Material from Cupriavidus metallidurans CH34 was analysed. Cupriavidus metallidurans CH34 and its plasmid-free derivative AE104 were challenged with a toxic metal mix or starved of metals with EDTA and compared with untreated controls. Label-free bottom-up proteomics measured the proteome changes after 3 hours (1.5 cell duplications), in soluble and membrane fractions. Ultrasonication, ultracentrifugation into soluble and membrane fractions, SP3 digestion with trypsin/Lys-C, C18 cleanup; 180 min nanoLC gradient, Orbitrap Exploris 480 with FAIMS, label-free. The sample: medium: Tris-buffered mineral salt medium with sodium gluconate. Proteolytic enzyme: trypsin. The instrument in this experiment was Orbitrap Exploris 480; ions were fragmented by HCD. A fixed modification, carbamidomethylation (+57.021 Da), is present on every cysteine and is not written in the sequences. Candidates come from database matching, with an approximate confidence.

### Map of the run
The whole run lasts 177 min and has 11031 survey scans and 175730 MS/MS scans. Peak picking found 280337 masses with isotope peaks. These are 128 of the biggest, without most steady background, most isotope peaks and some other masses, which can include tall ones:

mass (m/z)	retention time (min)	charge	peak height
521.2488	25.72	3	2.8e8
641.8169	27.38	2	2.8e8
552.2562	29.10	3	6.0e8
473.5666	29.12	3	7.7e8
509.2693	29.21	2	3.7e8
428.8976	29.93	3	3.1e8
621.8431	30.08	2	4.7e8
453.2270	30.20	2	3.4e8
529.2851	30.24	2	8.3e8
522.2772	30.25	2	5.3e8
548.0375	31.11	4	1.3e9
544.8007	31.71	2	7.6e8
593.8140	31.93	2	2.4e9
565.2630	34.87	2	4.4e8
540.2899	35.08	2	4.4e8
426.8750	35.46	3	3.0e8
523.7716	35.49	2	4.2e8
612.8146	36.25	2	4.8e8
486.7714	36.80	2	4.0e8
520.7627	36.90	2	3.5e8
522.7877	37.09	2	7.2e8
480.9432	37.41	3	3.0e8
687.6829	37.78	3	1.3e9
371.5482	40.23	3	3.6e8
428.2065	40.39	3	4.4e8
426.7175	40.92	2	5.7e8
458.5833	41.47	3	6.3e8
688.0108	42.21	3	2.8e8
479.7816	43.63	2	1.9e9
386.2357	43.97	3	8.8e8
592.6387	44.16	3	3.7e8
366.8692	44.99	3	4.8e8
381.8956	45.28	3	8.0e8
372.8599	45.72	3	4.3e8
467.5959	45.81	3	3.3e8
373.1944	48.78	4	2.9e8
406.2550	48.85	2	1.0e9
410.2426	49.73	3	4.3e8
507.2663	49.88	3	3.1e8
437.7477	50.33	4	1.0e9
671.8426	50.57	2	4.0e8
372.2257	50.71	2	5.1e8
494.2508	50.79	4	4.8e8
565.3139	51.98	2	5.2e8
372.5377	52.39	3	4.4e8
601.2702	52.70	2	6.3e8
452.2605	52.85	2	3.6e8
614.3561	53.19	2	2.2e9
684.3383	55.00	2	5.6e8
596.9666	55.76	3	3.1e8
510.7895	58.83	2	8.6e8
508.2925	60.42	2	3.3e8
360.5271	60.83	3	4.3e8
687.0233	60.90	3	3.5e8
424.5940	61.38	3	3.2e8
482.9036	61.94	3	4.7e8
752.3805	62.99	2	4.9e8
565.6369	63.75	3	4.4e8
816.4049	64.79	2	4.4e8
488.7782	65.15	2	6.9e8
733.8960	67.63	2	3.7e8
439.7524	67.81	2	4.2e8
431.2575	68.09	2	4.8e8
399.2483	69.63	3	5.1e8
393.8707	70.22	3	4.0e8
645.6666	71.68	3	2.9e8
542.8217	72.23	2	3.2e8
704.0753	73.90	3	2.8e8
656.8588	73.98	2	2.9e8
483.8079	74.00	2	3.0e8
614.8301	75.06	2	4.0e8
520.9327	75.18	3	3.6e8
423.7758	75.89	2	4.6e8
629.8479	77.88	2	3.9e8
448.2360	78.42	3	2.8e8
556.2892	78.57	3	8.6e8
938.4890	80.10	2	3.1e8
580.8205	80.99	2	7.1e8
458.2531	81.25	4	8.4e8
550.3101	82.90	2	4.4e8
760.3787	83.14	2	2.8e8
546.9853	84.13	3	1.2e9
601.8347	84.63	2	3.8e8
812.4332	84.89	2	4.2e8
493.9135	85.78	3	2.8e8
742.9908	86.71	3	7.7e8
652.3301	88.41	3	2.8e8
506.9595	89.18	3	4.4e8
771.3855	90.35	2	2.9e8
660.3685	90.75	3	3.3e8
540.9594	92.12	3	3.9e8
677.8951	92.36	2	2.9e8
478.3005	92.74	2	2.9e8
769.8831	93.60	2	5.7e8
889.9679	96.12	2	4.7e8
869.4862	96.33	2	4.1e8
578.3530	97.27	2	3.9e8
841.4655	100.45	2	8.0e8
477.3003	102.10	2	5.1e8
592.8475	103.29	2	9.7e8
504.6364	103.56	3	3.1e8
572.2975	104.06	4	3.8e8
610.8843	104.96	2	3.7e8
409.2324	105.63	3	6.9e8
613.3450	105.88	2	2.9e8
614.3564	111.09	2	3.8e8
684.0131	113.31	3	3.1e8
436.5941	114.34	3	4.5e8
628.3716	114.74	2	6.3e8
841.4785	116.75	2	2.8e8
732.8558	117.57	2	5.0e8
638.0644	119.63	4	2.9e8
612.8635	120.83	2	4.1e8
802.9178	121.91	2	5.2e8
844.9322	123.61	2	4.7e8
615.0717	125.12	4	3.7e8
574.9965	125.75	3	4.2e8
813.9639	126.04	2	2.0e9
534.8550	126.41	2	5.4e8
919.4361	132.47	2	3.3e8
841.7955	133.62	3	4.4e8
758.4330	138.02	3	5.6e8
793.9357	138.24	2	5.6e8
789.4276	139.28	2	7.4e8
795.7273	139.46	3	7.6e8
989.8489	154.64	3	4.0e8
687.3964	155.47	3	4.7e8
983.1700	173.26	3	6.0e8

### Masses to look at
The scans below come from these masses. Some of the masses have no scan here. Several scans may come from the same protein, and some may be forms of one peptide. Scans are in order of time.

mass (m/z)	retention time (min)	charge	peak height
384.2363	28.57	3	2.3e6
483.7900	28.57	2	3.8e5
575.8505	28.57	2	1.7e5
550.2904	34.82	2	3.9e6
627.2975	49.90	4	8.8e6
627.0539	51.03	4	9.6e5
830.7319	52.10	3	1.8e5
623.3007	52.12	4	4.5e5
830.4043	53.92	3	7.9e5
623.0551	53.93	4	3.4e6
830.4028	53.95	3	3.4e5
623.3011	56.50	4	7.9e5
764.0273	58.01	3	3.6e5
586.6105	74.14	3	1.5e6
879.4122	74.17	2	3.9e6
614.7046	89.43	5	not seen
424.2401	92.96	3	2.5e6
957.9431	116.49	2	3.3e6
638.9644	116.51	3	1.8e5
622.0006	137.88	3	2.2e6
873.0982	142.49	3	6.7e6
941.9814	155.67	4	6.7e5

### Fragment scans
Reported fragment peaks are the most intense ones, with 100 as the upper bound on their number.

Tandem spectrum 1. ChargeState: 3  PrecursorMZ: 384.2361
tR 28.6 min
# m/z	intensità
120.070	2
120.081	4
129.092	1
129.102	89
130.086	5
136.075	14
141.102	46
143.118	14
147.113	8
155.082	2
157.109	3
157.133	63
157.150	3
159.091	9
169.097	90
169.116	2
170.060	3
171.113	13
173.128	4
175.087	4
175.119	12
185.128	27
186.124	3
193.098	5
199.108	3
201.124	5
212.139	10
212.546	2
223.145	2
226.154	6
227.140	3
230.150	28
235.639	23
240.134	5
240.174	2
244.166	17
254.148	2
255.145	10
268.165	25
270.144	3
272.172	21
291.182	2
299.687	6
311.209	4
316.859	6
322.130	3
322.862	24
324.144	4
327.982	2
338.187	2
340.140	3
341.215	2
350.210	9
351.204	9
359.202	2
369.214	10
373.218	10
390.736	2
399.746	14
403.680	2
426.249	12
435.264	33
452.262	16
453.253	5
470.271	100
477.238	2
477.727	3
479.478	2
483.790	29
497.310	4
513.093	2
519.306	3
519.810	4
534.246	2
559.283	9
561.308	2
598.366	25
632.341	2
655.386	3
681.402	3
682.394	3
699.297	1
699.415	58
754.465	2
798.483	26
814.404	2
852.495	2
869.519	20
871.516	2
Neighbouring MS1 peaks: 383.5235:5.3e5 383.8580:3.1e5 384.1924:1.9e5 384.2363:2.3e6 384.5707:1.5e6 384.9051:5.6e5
Annotated peaks: [(175.119, "y1+"), (272.172, "y2+"), (373.218, "y3+"), (470.271, "y4+"), (235.639, "y4++"), (598.366, "y5+"), (299.687, "y5++"), (699.415, "y6+"), (350.210, "y6++"), (798.483, "y7+"), (399.746, "y7++"), (869.519, "y8+"), (435.264, "y8++"), (483.790, "y9++"), (322.862, "y9+++"), (519.306, "y10++"), (185.128, "b2+"), (341.215, "b7++"), (157.109, "y1-H2O+"), (255.145, "y2-NH3+"), (452.262, "y4-H2O+"), (681.402, "y6-H2O+"), (682.394, "y6-NH3+"), (390.736, "y7-H2O++"), (852.495, "y8-NH3+"), (157.133, "a2+"), (141.102, "internal AP-CO"), (143.118, "internal AV-CO"), (169.097, "internal AP"), (171.113, "internal AV"), (173.128, "internal VT-CO"), (199.108, "internal PT"), (201.124, "internal VT"), (212.139, "internal TK-H2O"), (226.154, "internal KP"), (230.150, "internal TK"), (240.134, "internal APA"), (268.165, "internal PAV"), (369.214, "internal PAVT"), (497.310, "internal PAVTK"), (519.810, "y10++ 13C")]
Peptide: LAPAVTKPTPR (prob. 0.99)

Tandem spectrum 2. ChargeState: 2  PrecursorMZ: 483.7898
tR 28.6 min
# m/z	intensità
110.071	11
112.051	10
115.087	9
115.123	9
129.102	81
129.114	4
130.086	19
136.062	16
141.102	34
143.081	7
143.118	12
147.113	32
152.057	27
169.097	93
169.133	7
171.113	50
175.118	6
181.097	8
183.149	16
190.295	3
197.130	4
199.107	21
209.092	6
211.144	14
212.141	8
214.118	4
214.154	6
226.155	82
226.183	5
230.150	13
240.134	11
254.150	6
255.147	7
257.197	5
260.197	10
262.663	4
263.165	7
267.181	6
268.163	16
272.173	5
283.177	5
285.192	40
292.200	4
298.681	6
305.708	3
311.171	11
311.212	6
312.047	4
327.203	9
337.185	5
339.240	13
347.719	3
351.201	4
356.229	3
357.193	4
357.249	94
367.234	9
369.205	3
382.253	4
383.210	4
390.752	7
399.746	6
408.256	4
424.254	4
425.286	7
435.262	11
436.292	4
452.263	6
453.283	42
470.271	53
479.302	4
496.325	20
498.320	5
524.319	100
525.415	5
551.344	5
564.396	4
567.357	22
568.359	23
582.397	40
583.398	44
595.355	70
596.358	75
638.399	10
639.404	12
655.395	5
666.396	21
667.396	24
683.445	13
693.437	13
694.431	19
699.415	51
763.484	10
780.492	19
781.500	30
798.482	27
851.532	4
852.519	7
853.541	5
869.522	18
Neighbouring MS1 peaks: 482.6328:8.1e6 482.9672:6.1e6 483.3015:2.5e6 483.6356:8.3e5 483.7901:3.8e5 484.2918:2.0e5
Relative to scan 1, this peptide measures about 184.12 Da lighter. The two peak together, so the shorter may have broken off the longer in the ion source. The peaks in common include that scan's y1+, y2+, y4+, y6+, y7+, y7++, y8+ and y8++.
Annotated peaks: [(175.118, "y1+"), (272.173, "y2+"), (470.271, "y4+"), (699.415, "y6+"), (798.482, "y7+"), (399.746, "y7++"), (869.522, "y8+"), (435.262, "y8++"), (169.097, "b2+"), (268.163, "b3+"), (255.147, "y2-NH3+"), (452.263, "y4-H2O+"), (351.201, "b4-H2O+"), (479.302, "b5-H2O+"), (141.102, "a2+"), (129.114, "Imm-R")]
Peptide: PAVTKPTPR (prob. 0.99)

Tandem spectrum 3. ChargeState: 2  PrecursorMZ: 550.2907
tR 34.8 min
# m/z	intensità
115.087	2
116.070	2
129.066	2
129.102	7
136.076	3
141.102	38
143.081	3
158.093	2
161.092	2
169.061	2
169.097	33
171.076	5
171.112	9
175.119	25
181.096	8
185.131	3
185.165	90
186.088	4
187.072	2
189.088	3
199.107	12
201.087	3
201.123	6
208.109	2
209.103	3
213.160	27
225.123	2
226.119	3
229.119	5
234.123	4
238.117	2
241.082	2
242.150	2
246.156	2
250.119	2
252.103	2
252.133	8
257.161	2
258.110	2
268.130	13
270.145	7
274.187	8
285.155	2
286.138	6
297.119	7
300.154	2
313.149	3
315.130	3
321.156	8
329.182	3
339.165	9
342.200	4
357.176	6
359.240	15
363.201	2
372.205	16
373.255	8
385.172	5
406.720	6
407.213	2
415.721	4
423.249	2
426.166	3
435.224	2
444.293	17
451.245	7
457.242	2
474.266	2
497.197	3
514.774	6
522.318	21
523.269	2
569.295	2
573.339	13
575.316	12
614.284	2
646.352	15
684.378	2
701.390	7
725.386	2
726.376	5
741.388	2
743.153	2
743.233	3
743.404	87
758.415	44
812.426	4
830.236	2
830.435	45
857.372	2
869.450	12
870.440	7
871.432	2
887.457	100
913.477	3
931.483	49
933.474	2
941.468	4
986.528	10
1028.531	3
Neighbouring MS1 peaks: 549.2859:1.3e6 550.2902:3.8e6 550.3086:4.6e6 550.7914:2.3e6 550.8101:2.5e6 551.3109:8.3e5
Annotated peaks: [(175.119, "y1+"), (246.156, "y2+"), (359.240, "y3+"), (474.266, "y4+"), (575.316, "y5+"), (646.352, "y6+"), (743.404, "y7+"), (372.205, "y7++"), (830.435, "y8+"), (415.721, "y8++"), (931.483, "y9+"), (1028.531, "y10+"), (514.774, "y10++"), (169.097, "b2+"), (270.145, "b3+"), (357.176, "b4+"), (158.093, "y1-NH3+"), (457.242, "y4-NH3+"), (725.386, "y7-H2O+"), (726.376, "y7-NH3+"), (363.201, "y7-H2O++"), (812.426, "y8-H2O+"), (406.720, "y8-H2O++"), (913.477, "y9-H2O+"), (252.133, "b3-H2O+"), (339.165, "b4-H2O+"), (141.102, "a2+"), (242.150, "a3+"), (329.182, "a4+"), (161.092, "internal TS-CO"), (171.076, "internal TS-H2O"), (171.112, "internal PT-CO"), (181.096, "internal PT-H2O"), (189.088, "internal TS"), (199.107, "internal PT"), (201.123, "internal DL-CO"), (229.119, "internal DL"), (268.130, "internal PTS-H2O"), (286.138, "internal PTS"), (300.154, "internal DLA"), (385.172, "internal PATD"), (569.295, "internal PATDLA")]
Peptide: APTSPATDLAR (prob. 0.99)
Another precursor seems to contribute: LVEGQEAVVR (2+), giving b2+ 213.160, y2+ 274.187, b3+ 342.200, y3+ 373.255, y4+ 444.293, y6+ 701.390, y7+ 758.415, y8+ 887.457, y9+ 986.528

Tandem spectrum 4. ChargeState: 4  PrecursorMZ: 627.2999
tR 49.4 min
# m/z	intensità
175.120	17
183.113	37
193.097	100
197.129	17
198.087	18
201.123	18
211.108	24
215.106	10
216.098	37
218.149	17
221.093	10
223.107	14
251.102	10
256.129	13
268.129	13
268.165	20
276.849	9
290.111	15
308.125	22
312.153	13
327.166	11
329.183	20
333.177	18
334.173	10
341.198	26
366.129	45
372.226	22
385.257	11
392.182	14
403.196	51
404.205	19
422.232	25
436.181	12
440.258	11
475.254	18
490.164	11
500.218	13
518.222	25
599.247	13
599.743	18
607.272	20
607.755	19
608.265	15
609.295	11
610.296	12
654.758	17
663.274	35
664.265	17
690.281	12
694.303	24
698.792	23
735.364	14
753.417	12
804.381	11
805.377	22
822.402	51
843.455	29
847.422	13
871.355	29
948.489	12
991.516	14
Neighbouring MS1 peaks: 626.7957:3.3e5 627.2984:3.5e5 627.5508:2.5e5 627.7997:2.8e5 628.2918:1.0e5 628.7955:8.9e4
Annotated peaks: [(218.149, "y2+"), (333.177, "y3+"), (475.254, "y5+"), (843.455, "y9+"), (422.232, "y9++"), (871.355, "b7+"), (436.181, "b7++"), (599.247, "b10++"), (663.274, "b11++"), (698.792, "b12++"), (201.123, "y2-NH3+"), (654.758, "b11-NH3++"), (690.281, "b12-NH3++"), (256.129, "internal APS"), (268.165, "internal APV"), (327.166, "internal APSA")]
Peptide: M[+15.9949]SHSHFQPDNQAPVAPSAIAAN[+0.9840]AK (prob. 0.75); alternatively MSHSH[+15.9949]FQPDNQAPVAPSAIAAN[+0.9840]AK (prob. 0.05); alternatively MSH[+15.9949]SHFQPDNQAPVAPSAIAAN[+0.9840]AK (prob. 0.05)

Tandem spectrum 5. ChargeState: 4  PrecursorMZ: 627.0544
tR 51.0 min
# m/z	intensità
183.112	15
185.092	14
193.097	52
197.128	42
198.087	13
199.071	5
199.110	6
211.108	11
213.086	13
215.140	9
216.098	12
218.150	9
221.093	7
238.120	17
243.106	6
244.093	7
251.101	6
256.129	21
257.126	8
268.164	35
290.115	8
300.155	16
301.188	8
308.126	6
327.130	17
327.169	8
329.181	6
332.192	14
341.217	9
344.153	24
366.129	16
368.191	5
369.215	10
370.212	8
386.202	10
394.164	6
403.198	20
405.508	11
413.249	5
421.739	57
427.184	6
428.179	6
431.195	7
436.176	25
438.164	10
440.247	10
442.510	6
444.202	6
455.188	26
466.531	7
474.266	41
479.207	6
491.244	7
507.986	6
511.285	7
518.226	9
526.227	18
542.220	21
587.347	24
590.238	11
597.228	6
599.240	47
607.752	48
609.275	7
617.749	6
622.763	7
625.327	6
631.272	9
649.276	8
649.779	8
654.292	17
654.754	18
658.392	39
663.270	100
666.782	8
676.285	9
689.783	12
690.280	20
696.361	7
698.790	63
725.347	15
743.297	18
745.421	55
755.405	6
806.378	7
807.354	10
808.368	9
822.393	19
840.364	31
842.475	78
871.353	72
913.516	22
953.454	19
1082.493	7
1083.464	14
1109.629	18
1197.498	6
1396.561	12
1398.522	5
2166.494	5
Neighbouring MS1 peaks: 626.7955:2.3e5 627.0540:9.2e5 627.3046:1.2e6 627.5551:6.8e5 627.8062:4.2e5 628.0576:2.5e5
Annotated peaks: [(218.150, "y2+"), (332.192, "y3+"), (474.266, "y5+"), (587.347, "y6+"), (658.392, "y7+"), (745.421, "y8+"), (842.475, "y9+"), (421.739, "y9++"), (913.516, "y10+"), (1109.629, "y12+"), (743.297, "b6+"), (871.353, "b7+"), (436.176, "b7++"), (542.220, "b9++"), (599.240, "b10++"), (663.270, "b11++"), (442.510, "b11+++"), (1396.561, "b12+"), (698.790, "b12++"), (725.347, "b21+++"), (386.202, "y4-NH3+"), (807.354, "b7-CH4SO+"), (590.238, "b10-H2O++"), (654.754, "b11-NH3++"), (689.783, "b12-H2O++"), (690.280, "b12-NH3++"), (185.092, "internal PS"), (197.128, "internal PV"), (213.086, "internal PD"), (238.120, "internal APS-H2O"), (243.106, "internal NQ"), (256.129, "internal APS"), (257.126, "internal AAN"), (268.164, "internal APV"), (327.130, "internal PDN"), (369.215, "internal PSAI"), (370.212, "internal IAAN"), (455.188, "internal QPDN"), (511.285, "internal PSAIAA"), (526.227, "internal PDNQA")]
Peptide: M[+15.9949]SHSHFQPDNQAPVAPSAIAANAK (prob. 0.99)

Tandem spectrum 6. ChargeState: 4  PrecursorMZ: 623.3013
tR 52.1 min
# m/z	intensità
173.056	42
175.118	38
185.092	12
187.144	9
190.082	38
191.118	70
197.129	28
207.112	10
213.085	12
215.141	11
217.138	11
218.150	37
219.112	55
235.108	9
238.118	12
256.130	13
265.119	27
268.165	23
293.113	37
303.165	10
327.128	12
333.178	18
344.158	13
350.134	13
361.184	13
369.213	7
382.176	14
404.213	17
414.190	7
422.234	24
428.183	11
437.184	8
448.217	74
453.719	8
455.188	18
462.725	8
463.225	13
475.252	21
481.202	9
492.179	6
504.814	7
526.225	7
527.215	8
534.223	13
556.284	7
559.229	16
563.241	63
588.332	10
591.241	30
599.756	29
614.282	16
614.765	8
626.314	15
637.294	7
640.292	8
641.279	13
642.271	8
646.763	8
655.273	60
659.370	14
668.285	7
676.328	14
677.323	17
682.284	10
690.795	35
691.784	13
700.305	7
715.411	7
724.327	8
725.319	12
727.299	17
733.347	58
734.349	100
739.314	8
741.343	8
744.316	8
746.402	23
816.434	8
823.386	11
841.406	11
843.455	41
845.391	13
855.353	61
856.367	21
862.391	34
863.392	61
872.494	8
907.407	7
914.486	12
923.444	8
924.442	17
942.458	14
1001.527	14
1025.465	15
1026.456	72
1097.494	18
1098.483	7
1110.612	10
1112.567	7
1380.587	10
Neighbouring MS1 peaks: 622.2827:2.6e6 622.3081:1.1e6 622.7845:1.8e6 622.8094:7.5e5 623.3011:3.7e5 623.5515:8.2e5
Annotated peaks: [(218.150, "y2+"), (333.178, "y3+"), (404.213, "y4+"), (475.252, "y5+"), (588.332, "y6+"), (659.370, "y7+"), (746.402, "y8+"), (843.455, "y9+"), (422.234, "y9++"), (914.486, "y10+"), (1110.612, "y12+"), (727.299, "b6+"), (855.353, "b7+"), (428.183, "b7++"), (534.223, "b9++"), (591.241, "b10++"), (655.273, "b11++"), (437.184, "b11+++"), (1380.587, "b12+"), (690.795, "b12++"), (739.314, "b13++"), (213.085, "b4-H2O++"), (646.763, "b11-NH3++"), (682.284, "b12-NH3++"), (907.407, "b17-H2O++"), (238.118, "internal APS-H2O"), (256.130, "internal APS"), (268.165, "internal APV"), (327.128, "internal PDN"), (369.213, "internal PSAI"), (455.188, "internal QPDN"), (526.225, "internal PDNQA")]
Peptide: MSHSHFQPDNQAPVAPSAIAAN[+0.9840]AK (prob. 0.99)

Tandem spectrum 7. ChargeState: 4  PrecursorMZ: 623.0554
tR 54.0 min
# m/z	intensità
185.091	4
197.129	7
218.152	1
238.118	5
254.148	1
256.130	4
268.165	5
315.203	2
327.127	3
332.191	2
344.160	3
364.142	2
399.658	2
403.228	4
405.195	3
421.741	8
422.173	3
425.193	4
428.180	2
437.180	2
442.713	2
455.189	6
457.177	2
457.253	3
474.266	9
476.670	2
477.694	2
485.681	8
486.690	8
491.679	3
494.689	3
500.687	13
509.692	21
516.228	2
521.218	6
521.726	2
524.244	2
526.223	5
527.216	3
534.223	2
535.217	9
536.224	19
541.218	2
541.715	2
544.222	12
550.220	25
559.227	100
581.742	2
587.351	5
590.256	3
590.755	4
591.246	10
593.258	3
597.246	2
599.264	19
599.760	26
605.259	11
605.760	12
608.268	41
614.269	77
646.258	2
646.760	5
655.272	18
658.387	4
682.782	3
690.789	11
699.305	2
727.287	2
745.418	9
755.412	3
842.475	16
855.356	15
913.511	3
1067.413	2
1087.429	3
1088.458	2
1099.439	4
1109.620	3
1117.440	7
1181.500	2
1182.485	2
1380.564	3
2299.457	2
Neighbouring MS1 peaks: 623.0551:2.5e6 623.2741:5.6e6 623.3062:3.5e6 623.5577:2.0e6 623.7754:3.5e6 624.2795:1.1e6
Against scan 6, the neutral mass is about 0.98 Da lighter. The peaks in common include scan 6's b7++, b9++, b10++, b11++, b11+++, b12+, b12++ and y2+. Shifted by that mass: that scan's y3+ to 332.191, y4+ to 403.228, y5+ to 474.266, y6+ to 587.351, y7+ to 658.387.
Annotated peaks: [(218.152, "y2+"), (332.191, "y3+"), (403.228, "y4+"), (474.266, "y5+"), (587.351, "y6+"), (658.387, "y7+"), (745.418, "y8+"), (842.475, "y9+"), (421.741, "y9++"), (913.511, "y10+"), (457.253, "y10++"), (1109.620, "y12+"), (727.287, "b6+"), (855.356, "b7+"), (428.180, "b7++"), (534.223, "b9++"), (1181.500, "b10+"), (591.246, "b10++"), (655.272, "b11++"), (437.180, "b11+++"), (1380.564, "b12+"), (690.789, "b12++"), (646.258, "b11-H2O++"), (646.760, "b11-NH3++"), (699.305, "a6+"), (238.118, "internal APS-H2O"), (256.130, "internal APS"), (268.165, "internal APV"), (327.127, "internal PDN"), (455.189, "internal QPDN"), (526.223, "internal PDNQA")]
Peptide: MSHSHFQPDNQAPVAPSAIAANAK (prob. 0.99)

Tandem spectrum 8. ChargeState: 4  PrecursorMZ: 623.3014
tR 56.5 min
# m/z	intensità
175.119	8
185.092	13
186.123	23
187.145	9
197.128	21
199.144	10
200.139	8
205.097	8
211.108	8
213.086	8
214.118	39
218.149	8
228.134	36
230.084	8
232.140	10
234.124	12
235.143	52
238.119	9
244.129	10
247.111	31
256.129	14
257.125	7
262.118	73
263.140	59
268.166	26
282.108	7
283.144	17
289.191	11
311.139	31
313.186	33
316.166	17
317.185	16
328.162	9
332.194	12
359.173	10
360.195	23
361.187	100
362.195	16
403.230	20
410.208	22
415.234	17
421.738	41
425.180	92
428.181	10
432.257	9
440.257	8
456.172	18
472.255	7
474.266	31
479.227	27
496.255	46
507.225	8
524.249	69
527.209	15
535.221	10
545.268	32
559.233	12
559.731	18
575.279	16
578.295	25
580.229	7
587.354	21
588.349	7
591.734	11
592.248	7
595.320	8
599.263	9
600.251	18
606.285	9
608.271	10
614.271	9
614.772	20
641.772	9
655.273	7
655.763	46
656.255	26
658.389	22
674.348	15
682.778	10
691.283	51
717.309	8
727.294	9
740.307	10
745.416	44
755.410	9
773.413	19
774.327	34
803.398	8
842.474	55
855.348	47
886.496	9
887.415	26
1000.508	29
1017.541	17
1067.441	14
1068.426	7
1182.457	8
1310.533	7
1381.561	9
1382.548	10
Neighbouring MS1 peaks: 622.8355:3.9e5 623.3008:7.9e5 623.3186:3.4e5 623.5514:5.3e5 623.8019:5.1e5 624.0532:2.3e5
The same precursor as scan 6, but 4 min later. A modification may sit on another residue here, which would move the fragments between the two sites. The peaks in common include scan 6's b6+, b7+, b7++ and y2+.
Annotated peaks: [(218.149, "y2+"), (332.194, "y3+"), (403.230, "y4+"), (474.266, "y5+"), (587.354, "y6+"), (658.389, "y7+"), (745.416, "y8+"), (842.474, "y9+"), (421.738, "y9++"), (580.229, "b5+"), (727.294, "b6+"), (855.348, "b7+"), (428.181, "b7++"), (1067.441, "b9+"), (1182.457, "b10+"), (591.734, "b10++"), (1310.533, "b11+"), (655.763, "b11++"), (1381.561, "b12+"), (691.283, "b12++"), (200.139, "y2-H2O+"), (213.086, "b4-H2O++"), (682.778, "b12-NH3++"), (238.119, "internal APS-H2O"), (256.129, "internal APS"), (257.125, "internal AAN"), (268.166, "internal APV"), (328.162, "internal AANA"), (456.172, "internal QPDN[+0.9840]"), (527.209, "internal PDN[+0.9840]QA")]
Peptide: MSHSHFQPDN[+0.9840]QAPVAPSAIAANAK (prob. 0.95)

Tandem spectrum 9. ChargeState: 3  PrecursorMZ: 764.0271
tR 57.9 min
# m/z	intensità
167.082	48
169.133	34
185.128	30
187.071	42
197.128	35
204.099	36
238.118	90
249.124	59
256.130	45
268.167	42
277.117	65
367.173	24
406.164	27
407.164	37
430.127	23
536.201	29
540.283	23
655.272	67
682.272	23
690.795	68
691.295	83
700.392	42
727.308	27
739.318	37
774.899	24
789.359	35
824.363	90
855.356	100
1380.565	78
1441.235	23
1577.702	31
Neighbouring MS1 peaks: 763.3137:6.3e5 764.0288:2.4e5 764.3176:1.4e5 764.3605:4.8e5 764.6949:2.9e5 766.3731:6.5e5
Against scan 7, the neutral mass is about 199.13 Da lighter. Shared peaks include scan 7's b7+, b11++, b12+ and b12++. Moved by the same mass: scan 7's y4+ to 204.099 (y2+ here).
Annotated peaks: [(204.099, "y2+"), (727.308, "b6+"), (855.356, "b7+"), (655.272, "b11++"), (1380.565, "b12+"), (690.795, "b12++"), (739.318, "b13++"), (824.363, "b15++"), (187.071, "y2-NH3+"), (682.272, "b12-NH3++"), (169.133, "internal PV-CO"), (185.128, "internal AI"), (197.128, "internal PV"), (238.118, "internal APS-H2O"), (256.130, "internal APS"), (268.167, "internal APV"), (691.295, "b12++ 13C")]
Peptide: MSHSHFQPDNQAPVAPSAIAAN (prob. 0.90)

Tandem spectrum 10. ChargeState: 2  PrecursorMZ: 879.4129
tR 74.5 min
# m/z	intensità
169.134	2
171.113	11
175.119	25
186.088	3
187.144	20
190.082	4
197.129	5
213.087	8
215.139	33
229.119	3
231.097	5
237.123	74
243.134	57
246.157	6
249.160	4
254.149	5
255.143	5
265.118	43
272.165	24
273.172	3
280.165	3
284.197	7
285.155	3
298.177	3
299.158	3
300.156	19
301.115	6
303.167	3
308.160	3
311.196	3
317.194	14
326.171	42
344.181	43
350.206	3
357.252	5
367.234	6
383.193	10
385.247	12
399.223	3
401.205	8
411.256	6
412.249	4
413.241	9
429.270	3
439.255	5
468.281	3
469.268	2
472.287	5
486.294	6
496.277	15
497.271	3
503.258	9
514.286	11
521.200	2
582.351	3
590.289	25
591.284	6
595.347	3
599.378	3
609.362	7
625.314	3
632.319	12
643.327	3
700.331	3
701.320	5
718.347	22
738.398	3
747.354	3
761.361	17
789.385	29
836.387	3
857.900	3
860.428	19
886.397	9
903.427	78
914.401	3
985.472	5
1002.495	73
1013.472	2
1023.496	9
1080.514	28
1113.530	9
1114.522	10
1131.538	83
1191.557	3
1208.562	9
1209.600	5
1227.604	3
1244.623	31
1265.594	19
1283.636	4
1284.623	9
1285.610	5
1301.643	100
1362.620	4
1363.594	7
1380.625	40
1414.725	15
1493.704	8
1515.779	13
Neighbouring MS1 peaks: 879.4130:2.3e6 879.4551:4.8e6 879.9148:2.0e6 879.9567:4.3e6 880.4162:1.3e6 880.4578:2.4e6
Annotated peaks: [(175.119, "y1+"), (472.287, "y4+"), (632.319, "y5+"), (761.361, "y6+"), (860.428, "y7+"), (1023.496, "y8+"), (1080.514, "y9+"), (1208.562, "y10+"), (1265.594, "y11+"), (1380.625, "y12+"), (1493.704, "y13+"), (747.354, "y13++"), (265.118, "b2+"), (255.143, "y2-NH3+"), (1191.557, "y10-NH3+"), (1362.620, "y12-H2O+"), (1363.594, "y12-NH3+"), (237.123, "a2+"), (350.206, "a3+"), (280.165, "internal SLP-H2O"), (298.177, "internal SLP"), (301.115, "internal N[+0.9840]GQ")]
Peptide: TYIN[+0.9840]GQGYVECSLPR (prob. 0.90)

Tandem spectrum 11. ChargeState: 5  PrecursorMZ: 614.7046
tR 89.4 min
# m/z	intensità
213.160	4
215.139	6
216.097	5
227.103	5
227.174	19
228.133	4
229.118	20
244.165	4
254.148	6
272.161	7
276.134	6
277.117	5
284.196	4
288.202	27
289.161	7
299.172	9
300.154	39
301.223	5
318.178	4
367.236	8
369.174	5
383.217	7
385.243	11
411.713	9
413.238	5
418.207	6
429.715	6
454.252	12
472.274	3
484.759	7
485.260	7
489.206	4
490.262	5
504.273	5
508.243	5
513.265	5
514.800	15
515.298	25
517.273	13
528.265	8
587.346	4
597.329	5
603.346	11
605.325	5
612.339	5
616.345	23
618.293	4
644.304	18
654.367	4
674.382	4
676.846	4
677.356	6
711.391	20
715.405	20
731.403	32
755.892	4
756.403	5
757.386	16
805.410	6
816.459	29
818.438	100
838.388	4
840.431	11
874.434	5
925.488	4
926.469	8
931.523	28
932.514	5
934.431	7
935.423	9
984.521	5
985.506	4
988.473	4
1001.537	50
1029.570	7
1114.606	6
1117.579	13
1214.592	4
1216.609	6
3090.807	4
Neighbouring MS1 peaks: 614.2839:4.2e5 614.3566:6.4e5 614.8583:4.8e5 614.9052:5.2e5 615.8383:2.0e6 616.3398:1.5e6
Annotated peaks: [(383.217, "y3+"), (454.252, "y4+"), (654.367, "y6+"), (711.391, "y7+"), (840.431, "y8+"), (528.265, "y11++"), (644.304, "b6+"), (757.386, "b7+"), (676.846, "b12++"), (805.410, "b14++"), (926.469, "b17++"), (411.713, "y8-H2O++")]
Peptide: LSDRGDLPVVYHWAAGNYSGAEGSLAHAR (prob. 0.90)
Another precursor seems to contribute: ILGQTVVVENR (2+), giving b2+ 227.174, b3+ 284.196, y2+ 289.161, y3+ 418.207, y4+ 517.273, y5+ 616.345, y6+ 715.405, y7+ 816.459, y9+ 1001.537

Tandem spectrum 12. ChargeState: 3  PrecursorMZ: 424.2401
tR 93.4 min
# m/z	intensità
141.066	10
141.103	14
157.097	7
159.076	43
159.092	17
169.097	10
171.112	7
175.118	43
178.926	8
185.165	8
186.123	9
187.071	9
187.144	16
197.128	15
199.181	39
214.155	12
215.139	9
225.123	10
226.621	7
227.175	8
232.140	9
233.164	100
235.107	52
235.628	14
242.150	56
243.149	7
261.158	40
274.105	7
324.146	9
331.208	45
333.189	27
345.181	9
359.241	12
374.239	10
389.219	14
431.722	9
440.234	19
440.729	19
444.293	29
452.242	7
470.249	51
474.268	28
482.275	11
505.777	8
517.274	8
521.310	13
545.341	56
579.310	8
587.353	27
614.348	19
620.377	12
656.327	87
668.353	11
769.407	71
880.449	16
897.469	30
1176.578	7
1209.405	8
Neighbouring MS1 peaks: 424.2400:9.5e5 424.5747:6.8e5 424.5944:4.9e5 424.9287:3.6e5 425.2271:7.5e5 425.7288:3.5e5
Annotated peaks: [(175.118, "y1+"), (232.140, "y2+"), (333.189, "y3+"), (470.249, "y4+"), (235.628, "y4++"), (656.327, "y5+"), (769.407, "y6+"), (897.469, "y7+"), (505.777, "y8++"), (579.310, "y9++"), (261.158, "b2+"), (374.239, "b3+"), (452.242, "y4-H2O+"), (226.621, "y4-H2O++"), (880.449, "y7-NH3+"), (440.234, "y7-H2O++"), (440.729, "y7-NH3++"), (243.149, "b2-H2O+"), (233.164, "a2+"), (141.066, "internal TG-H2O"), (159.076, "internal TG"), (214.155, "internal LQ-CO"), (242.150, "internal LQ"), (324.146, "internal WH"), (389.219, "internal FLQ"), (159.092, "Imm-W")]
Peptide: IFLQIWHTGR (prob. 0.99)

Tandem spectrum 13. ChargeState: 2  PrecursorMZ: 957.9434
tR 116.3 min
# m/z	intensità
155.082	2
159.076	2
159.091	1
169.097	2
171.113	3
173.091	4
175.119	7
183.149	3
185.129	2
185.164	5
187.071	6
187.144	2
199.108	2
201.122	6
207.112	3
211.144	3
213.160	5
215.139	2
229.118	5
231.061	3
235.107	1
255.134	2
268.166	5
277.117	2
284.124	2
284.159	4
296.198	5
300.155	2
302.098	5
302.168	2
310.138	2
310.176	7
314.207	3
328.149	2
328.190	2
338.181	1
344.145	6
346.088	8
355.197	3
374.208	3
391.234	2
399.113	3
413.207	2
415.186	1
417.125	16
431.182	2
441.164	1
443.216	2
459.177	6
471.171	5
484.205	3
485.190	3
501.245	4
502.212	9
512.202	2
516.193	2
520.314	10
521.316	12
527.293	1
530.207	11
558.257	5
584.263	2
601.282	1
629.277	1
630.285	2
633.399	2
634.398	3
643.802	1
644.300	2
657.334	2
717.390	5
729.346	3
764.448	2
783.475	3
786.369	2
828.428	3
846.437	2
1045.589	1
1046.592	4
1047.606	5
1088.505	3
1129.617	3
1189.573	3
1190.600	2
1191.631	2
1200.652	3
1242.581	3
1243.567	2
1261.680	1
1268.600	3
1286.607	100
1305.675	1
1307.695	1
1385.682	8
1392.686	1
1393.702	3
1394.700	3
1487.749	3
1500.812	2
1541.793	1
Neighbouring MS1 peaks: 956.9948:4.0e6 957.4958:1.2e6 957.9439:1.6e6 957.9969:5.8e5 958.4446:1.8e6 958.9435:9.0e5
Annotated peaks: [(175.119, "y1+"), (338.181, "y2+"), (501.245, "y3+"), (630.285, "y4+"), (729.346, "y5+"), (828.428, "y6+"), (1088.505, "y8+"), (1286.607, "y10+"), (643.802, "y10++"), (1385.682, "y11+"), (187.071, "b2+"), (302.098, "b3+"), (417.125, "b4+"), (530.207, "b5+"), (629.277, "b6+"), (1268.600, "y10-H2O+"), (399.113, "b4-H2O+"), (512.202, "b5-H2O+"), (159.076, "a2+"), (502.212, "a5+"), (601.282, "a6+"), (171.113, "internal PT-CO"), (185.164, "internal LV-CO"), (199.108, "internal PT"), (201.122, "internal DL-CO"), (213.160, "internal LV"), (229.118, "internal DL"), (231.061, "internal DD"), (310.138, "internal PTE-H2O"), (328.149, "internal PTE"), (344.145, "internal DDL"), (346.088, "internal DDD"), (443.216, "internal DDLV"), (558.257, "internal PTEMV"), (644.300, "y10++ 13C")]
Peptide: ADDDLVPTEMVVEYYR (prob. 0.99)

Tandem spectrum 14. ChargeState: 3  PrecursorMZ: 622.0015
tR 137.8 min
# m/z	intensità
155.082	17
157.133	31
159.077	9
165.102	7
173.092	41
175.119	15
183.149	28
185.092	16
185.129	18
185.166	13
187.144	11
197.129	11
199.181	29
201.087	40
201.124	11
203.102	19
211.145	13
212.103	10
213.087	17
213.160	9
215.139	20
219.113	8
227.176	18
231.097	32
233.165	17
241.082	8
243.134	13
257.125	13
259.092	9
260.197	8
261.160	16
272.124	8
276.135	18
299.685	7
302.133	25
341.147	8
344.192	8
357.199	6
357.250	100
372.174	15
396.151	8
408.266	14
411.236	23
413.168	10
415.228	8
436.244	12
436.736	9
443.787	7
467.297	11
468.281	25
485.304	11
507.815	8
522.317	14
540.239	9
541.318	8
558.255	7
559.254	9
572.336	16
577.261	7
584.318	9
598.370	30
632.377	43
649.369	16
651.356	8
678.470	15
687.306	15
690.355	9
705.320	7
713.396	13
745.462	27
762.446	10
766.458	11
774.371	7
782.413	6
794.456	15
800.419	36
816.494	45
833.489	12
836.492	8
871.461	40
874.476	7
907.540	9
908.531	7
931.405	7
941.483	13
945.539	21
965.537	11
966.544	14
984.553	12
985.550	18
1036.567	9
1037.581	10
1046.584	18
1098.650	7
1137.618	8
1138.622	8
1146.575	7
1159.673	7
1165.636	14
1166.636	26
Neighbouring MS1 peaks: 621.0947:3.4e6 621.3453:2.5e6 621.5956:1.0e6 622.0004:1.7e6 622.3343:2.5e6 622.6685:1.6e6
Annotated peaks: [(260.197, "y2+"), (357.250, "y3+"), (485.304, "y4+"), (632.377, "y5+"), (745.462, "y6+"), (816.494, "y7+"), (945.539, "y8+"), (1046.584, "y9+"), (1159.673, "y10+"), (257.125, "b3+"), (558.255, "b6+"), (705.320, "b7+"), (467.297, "y4-H2O+"), (468.281, "y4-NH3+"), (341.147, "b4-NH3+"), (540.239, "b6-H2O+"), (687.306, "b7-H2O+"), (302.133, "internal TEA")]
Peptide: GAQTEAFLTEALFQPIK (prob. 0.99)

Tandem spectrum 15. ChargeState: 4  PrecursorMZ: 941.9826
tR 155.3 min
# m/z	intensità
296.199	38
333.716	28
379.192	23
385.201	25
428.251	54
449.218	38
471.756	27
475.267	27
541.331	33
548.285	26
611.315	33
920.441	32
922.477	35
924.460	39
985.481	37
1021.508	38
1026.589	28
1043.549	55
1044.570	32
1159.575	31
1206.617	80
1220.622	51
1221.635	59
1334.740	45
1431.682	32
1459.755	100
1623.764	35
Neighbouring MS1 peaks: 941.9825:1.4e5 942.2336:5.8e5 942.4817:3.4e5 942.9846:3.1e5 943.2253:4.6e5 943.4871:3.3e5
Annotated peaks: [(475.267, "y4+"), (471.756, "y8++"), (1043.549, "y9+"), (1206.617, "y10+"), (1459.755, "y13+"), (428.251, "b5+"), (541.331, "b6+"), (1026.589, "b11+")]
Peptide: ASVGLIIAEATQVSETAQGYTNTPGVYTPEQIAAWK (prob. 0.60)

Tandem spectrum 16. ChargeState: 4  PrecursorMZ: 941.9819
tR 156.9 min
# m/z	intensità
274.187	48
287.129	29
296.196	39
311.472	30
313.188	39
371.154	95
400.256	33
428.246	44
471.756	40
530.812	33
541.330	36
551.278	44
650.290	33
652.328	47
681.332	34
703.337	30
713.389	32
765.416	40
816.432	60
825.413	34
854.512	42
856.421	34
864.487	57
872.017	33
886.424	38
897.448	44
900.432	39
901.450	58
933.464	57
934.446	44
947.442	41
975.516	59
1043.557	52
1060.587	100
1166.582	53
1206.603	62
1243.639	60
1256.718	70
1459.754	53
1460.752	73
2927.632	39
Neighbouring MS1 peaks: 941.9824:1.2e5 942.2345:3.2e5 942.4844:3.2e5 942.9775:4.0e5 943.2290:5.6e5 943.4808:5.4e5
Annotated peaks: [(471.756, "y8++"), (1043.557, "y9+"), (1206.603, "y10+"), (1459.754, "y13+"), (428.246, "b5+"), (541.330, "b6+"), (854.512, "b9+"), (400.256, "a5+"), (1460.752, "y13+ 13C")]
Peptide: ASVGLIIAEATQVSETAQGYTNTPGVYTPEQIAAWK (prob. 0.60)

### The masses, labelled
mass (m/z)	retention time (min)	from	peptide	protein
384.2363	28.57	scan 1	LAPAVTKPTPR	Uncharacterized protein (Q1LH83)
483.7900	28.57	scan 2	PAVTKPTPR	Uncharacterized protein (Q1LH83)
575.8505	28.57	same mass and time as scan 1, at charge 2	LAPAVTKPTPR	Uncharacterized protein (Q1LH83)
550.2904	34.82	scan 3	APTSPATDLAR	Uncharacterized protein (Q1LH83)
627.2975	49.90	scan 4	M[+15.9949]SHSHFQPDNQAPVAPSAIAAN[+0.9840]AK (site uncertain)	nemA
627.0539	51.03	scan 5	M[+15.9949]SHSHFQPDNQAPVAPSAIAANAK	nemA
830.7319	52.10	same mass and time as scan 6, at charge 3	MSHSHFQPDNQAPVAPSAIAAN[+0.9840]AK	nemA
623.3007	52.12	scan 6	MSHSHFQPDNQAPVAPSAIAAN[+0.9840]AK	nemA
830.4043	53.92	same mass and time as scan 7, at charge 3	MSHSHFQPDNQAPVAPSAIAANAK	nemA
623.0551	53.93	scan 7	MSHSHFQPDNQAPVAPSAIAANAK	nemA
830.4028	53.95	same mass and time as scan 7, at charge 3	MSHSHFQPDNQAPVAPSAIAANAK	nemA
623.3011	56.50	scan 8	MSHSHFQPDN[+0.9840]QAPVAPSAIAANAK	nemA
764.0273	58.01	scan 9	MSHSHFQPDNQAPVAPSAIAAN	nemA
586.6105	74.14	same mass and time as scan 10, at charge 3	TYIN[+0.9840]GQGYVECSLPR	nemA
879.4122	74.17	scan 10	TYIN[+0.9840]GQGYVECSLPR	nemA
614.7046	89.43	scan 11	LSDRGDLPVVYHWAAGNYSGAEGSLAHAR	Uncharacterized protein (Q1LH83)
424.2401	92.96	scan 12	IFLQIWHTGR	nemA
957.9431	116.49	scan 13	ADDDLVPTEMVVEYYR	nemA
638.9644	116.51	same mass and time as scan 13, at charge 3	ADDDLVPTEMVVEYYR	nemA
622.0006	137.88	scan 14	GAQTEAFLTEALFQPIK	nemA
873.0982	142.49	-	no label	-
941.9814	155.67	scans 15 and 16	ASVGLIIAEATQVSETAQGYTNTPGVYTPEQIAAWK (uncertain)	nemA, if the peptide is right

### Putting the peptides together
- Scans 1, 2, 3 and 11: 4 peptides of Uncharacterized protein (Rmet_3621, Q1LH83). These scans cover residues 8-18, 20-30 and 62-90 of its 107 residues.
- Scans 4, 5, 6, 7, 8, 9, 10, 12, 13 and 14: 6 peptides of N-ethylmaleimide reductase, FMN-linked (nemA, Q1LFV6). These scans cover residues 2-18, 38-53 and 104-152 of its 369 residues. Scans 15 and 16 may belong here too.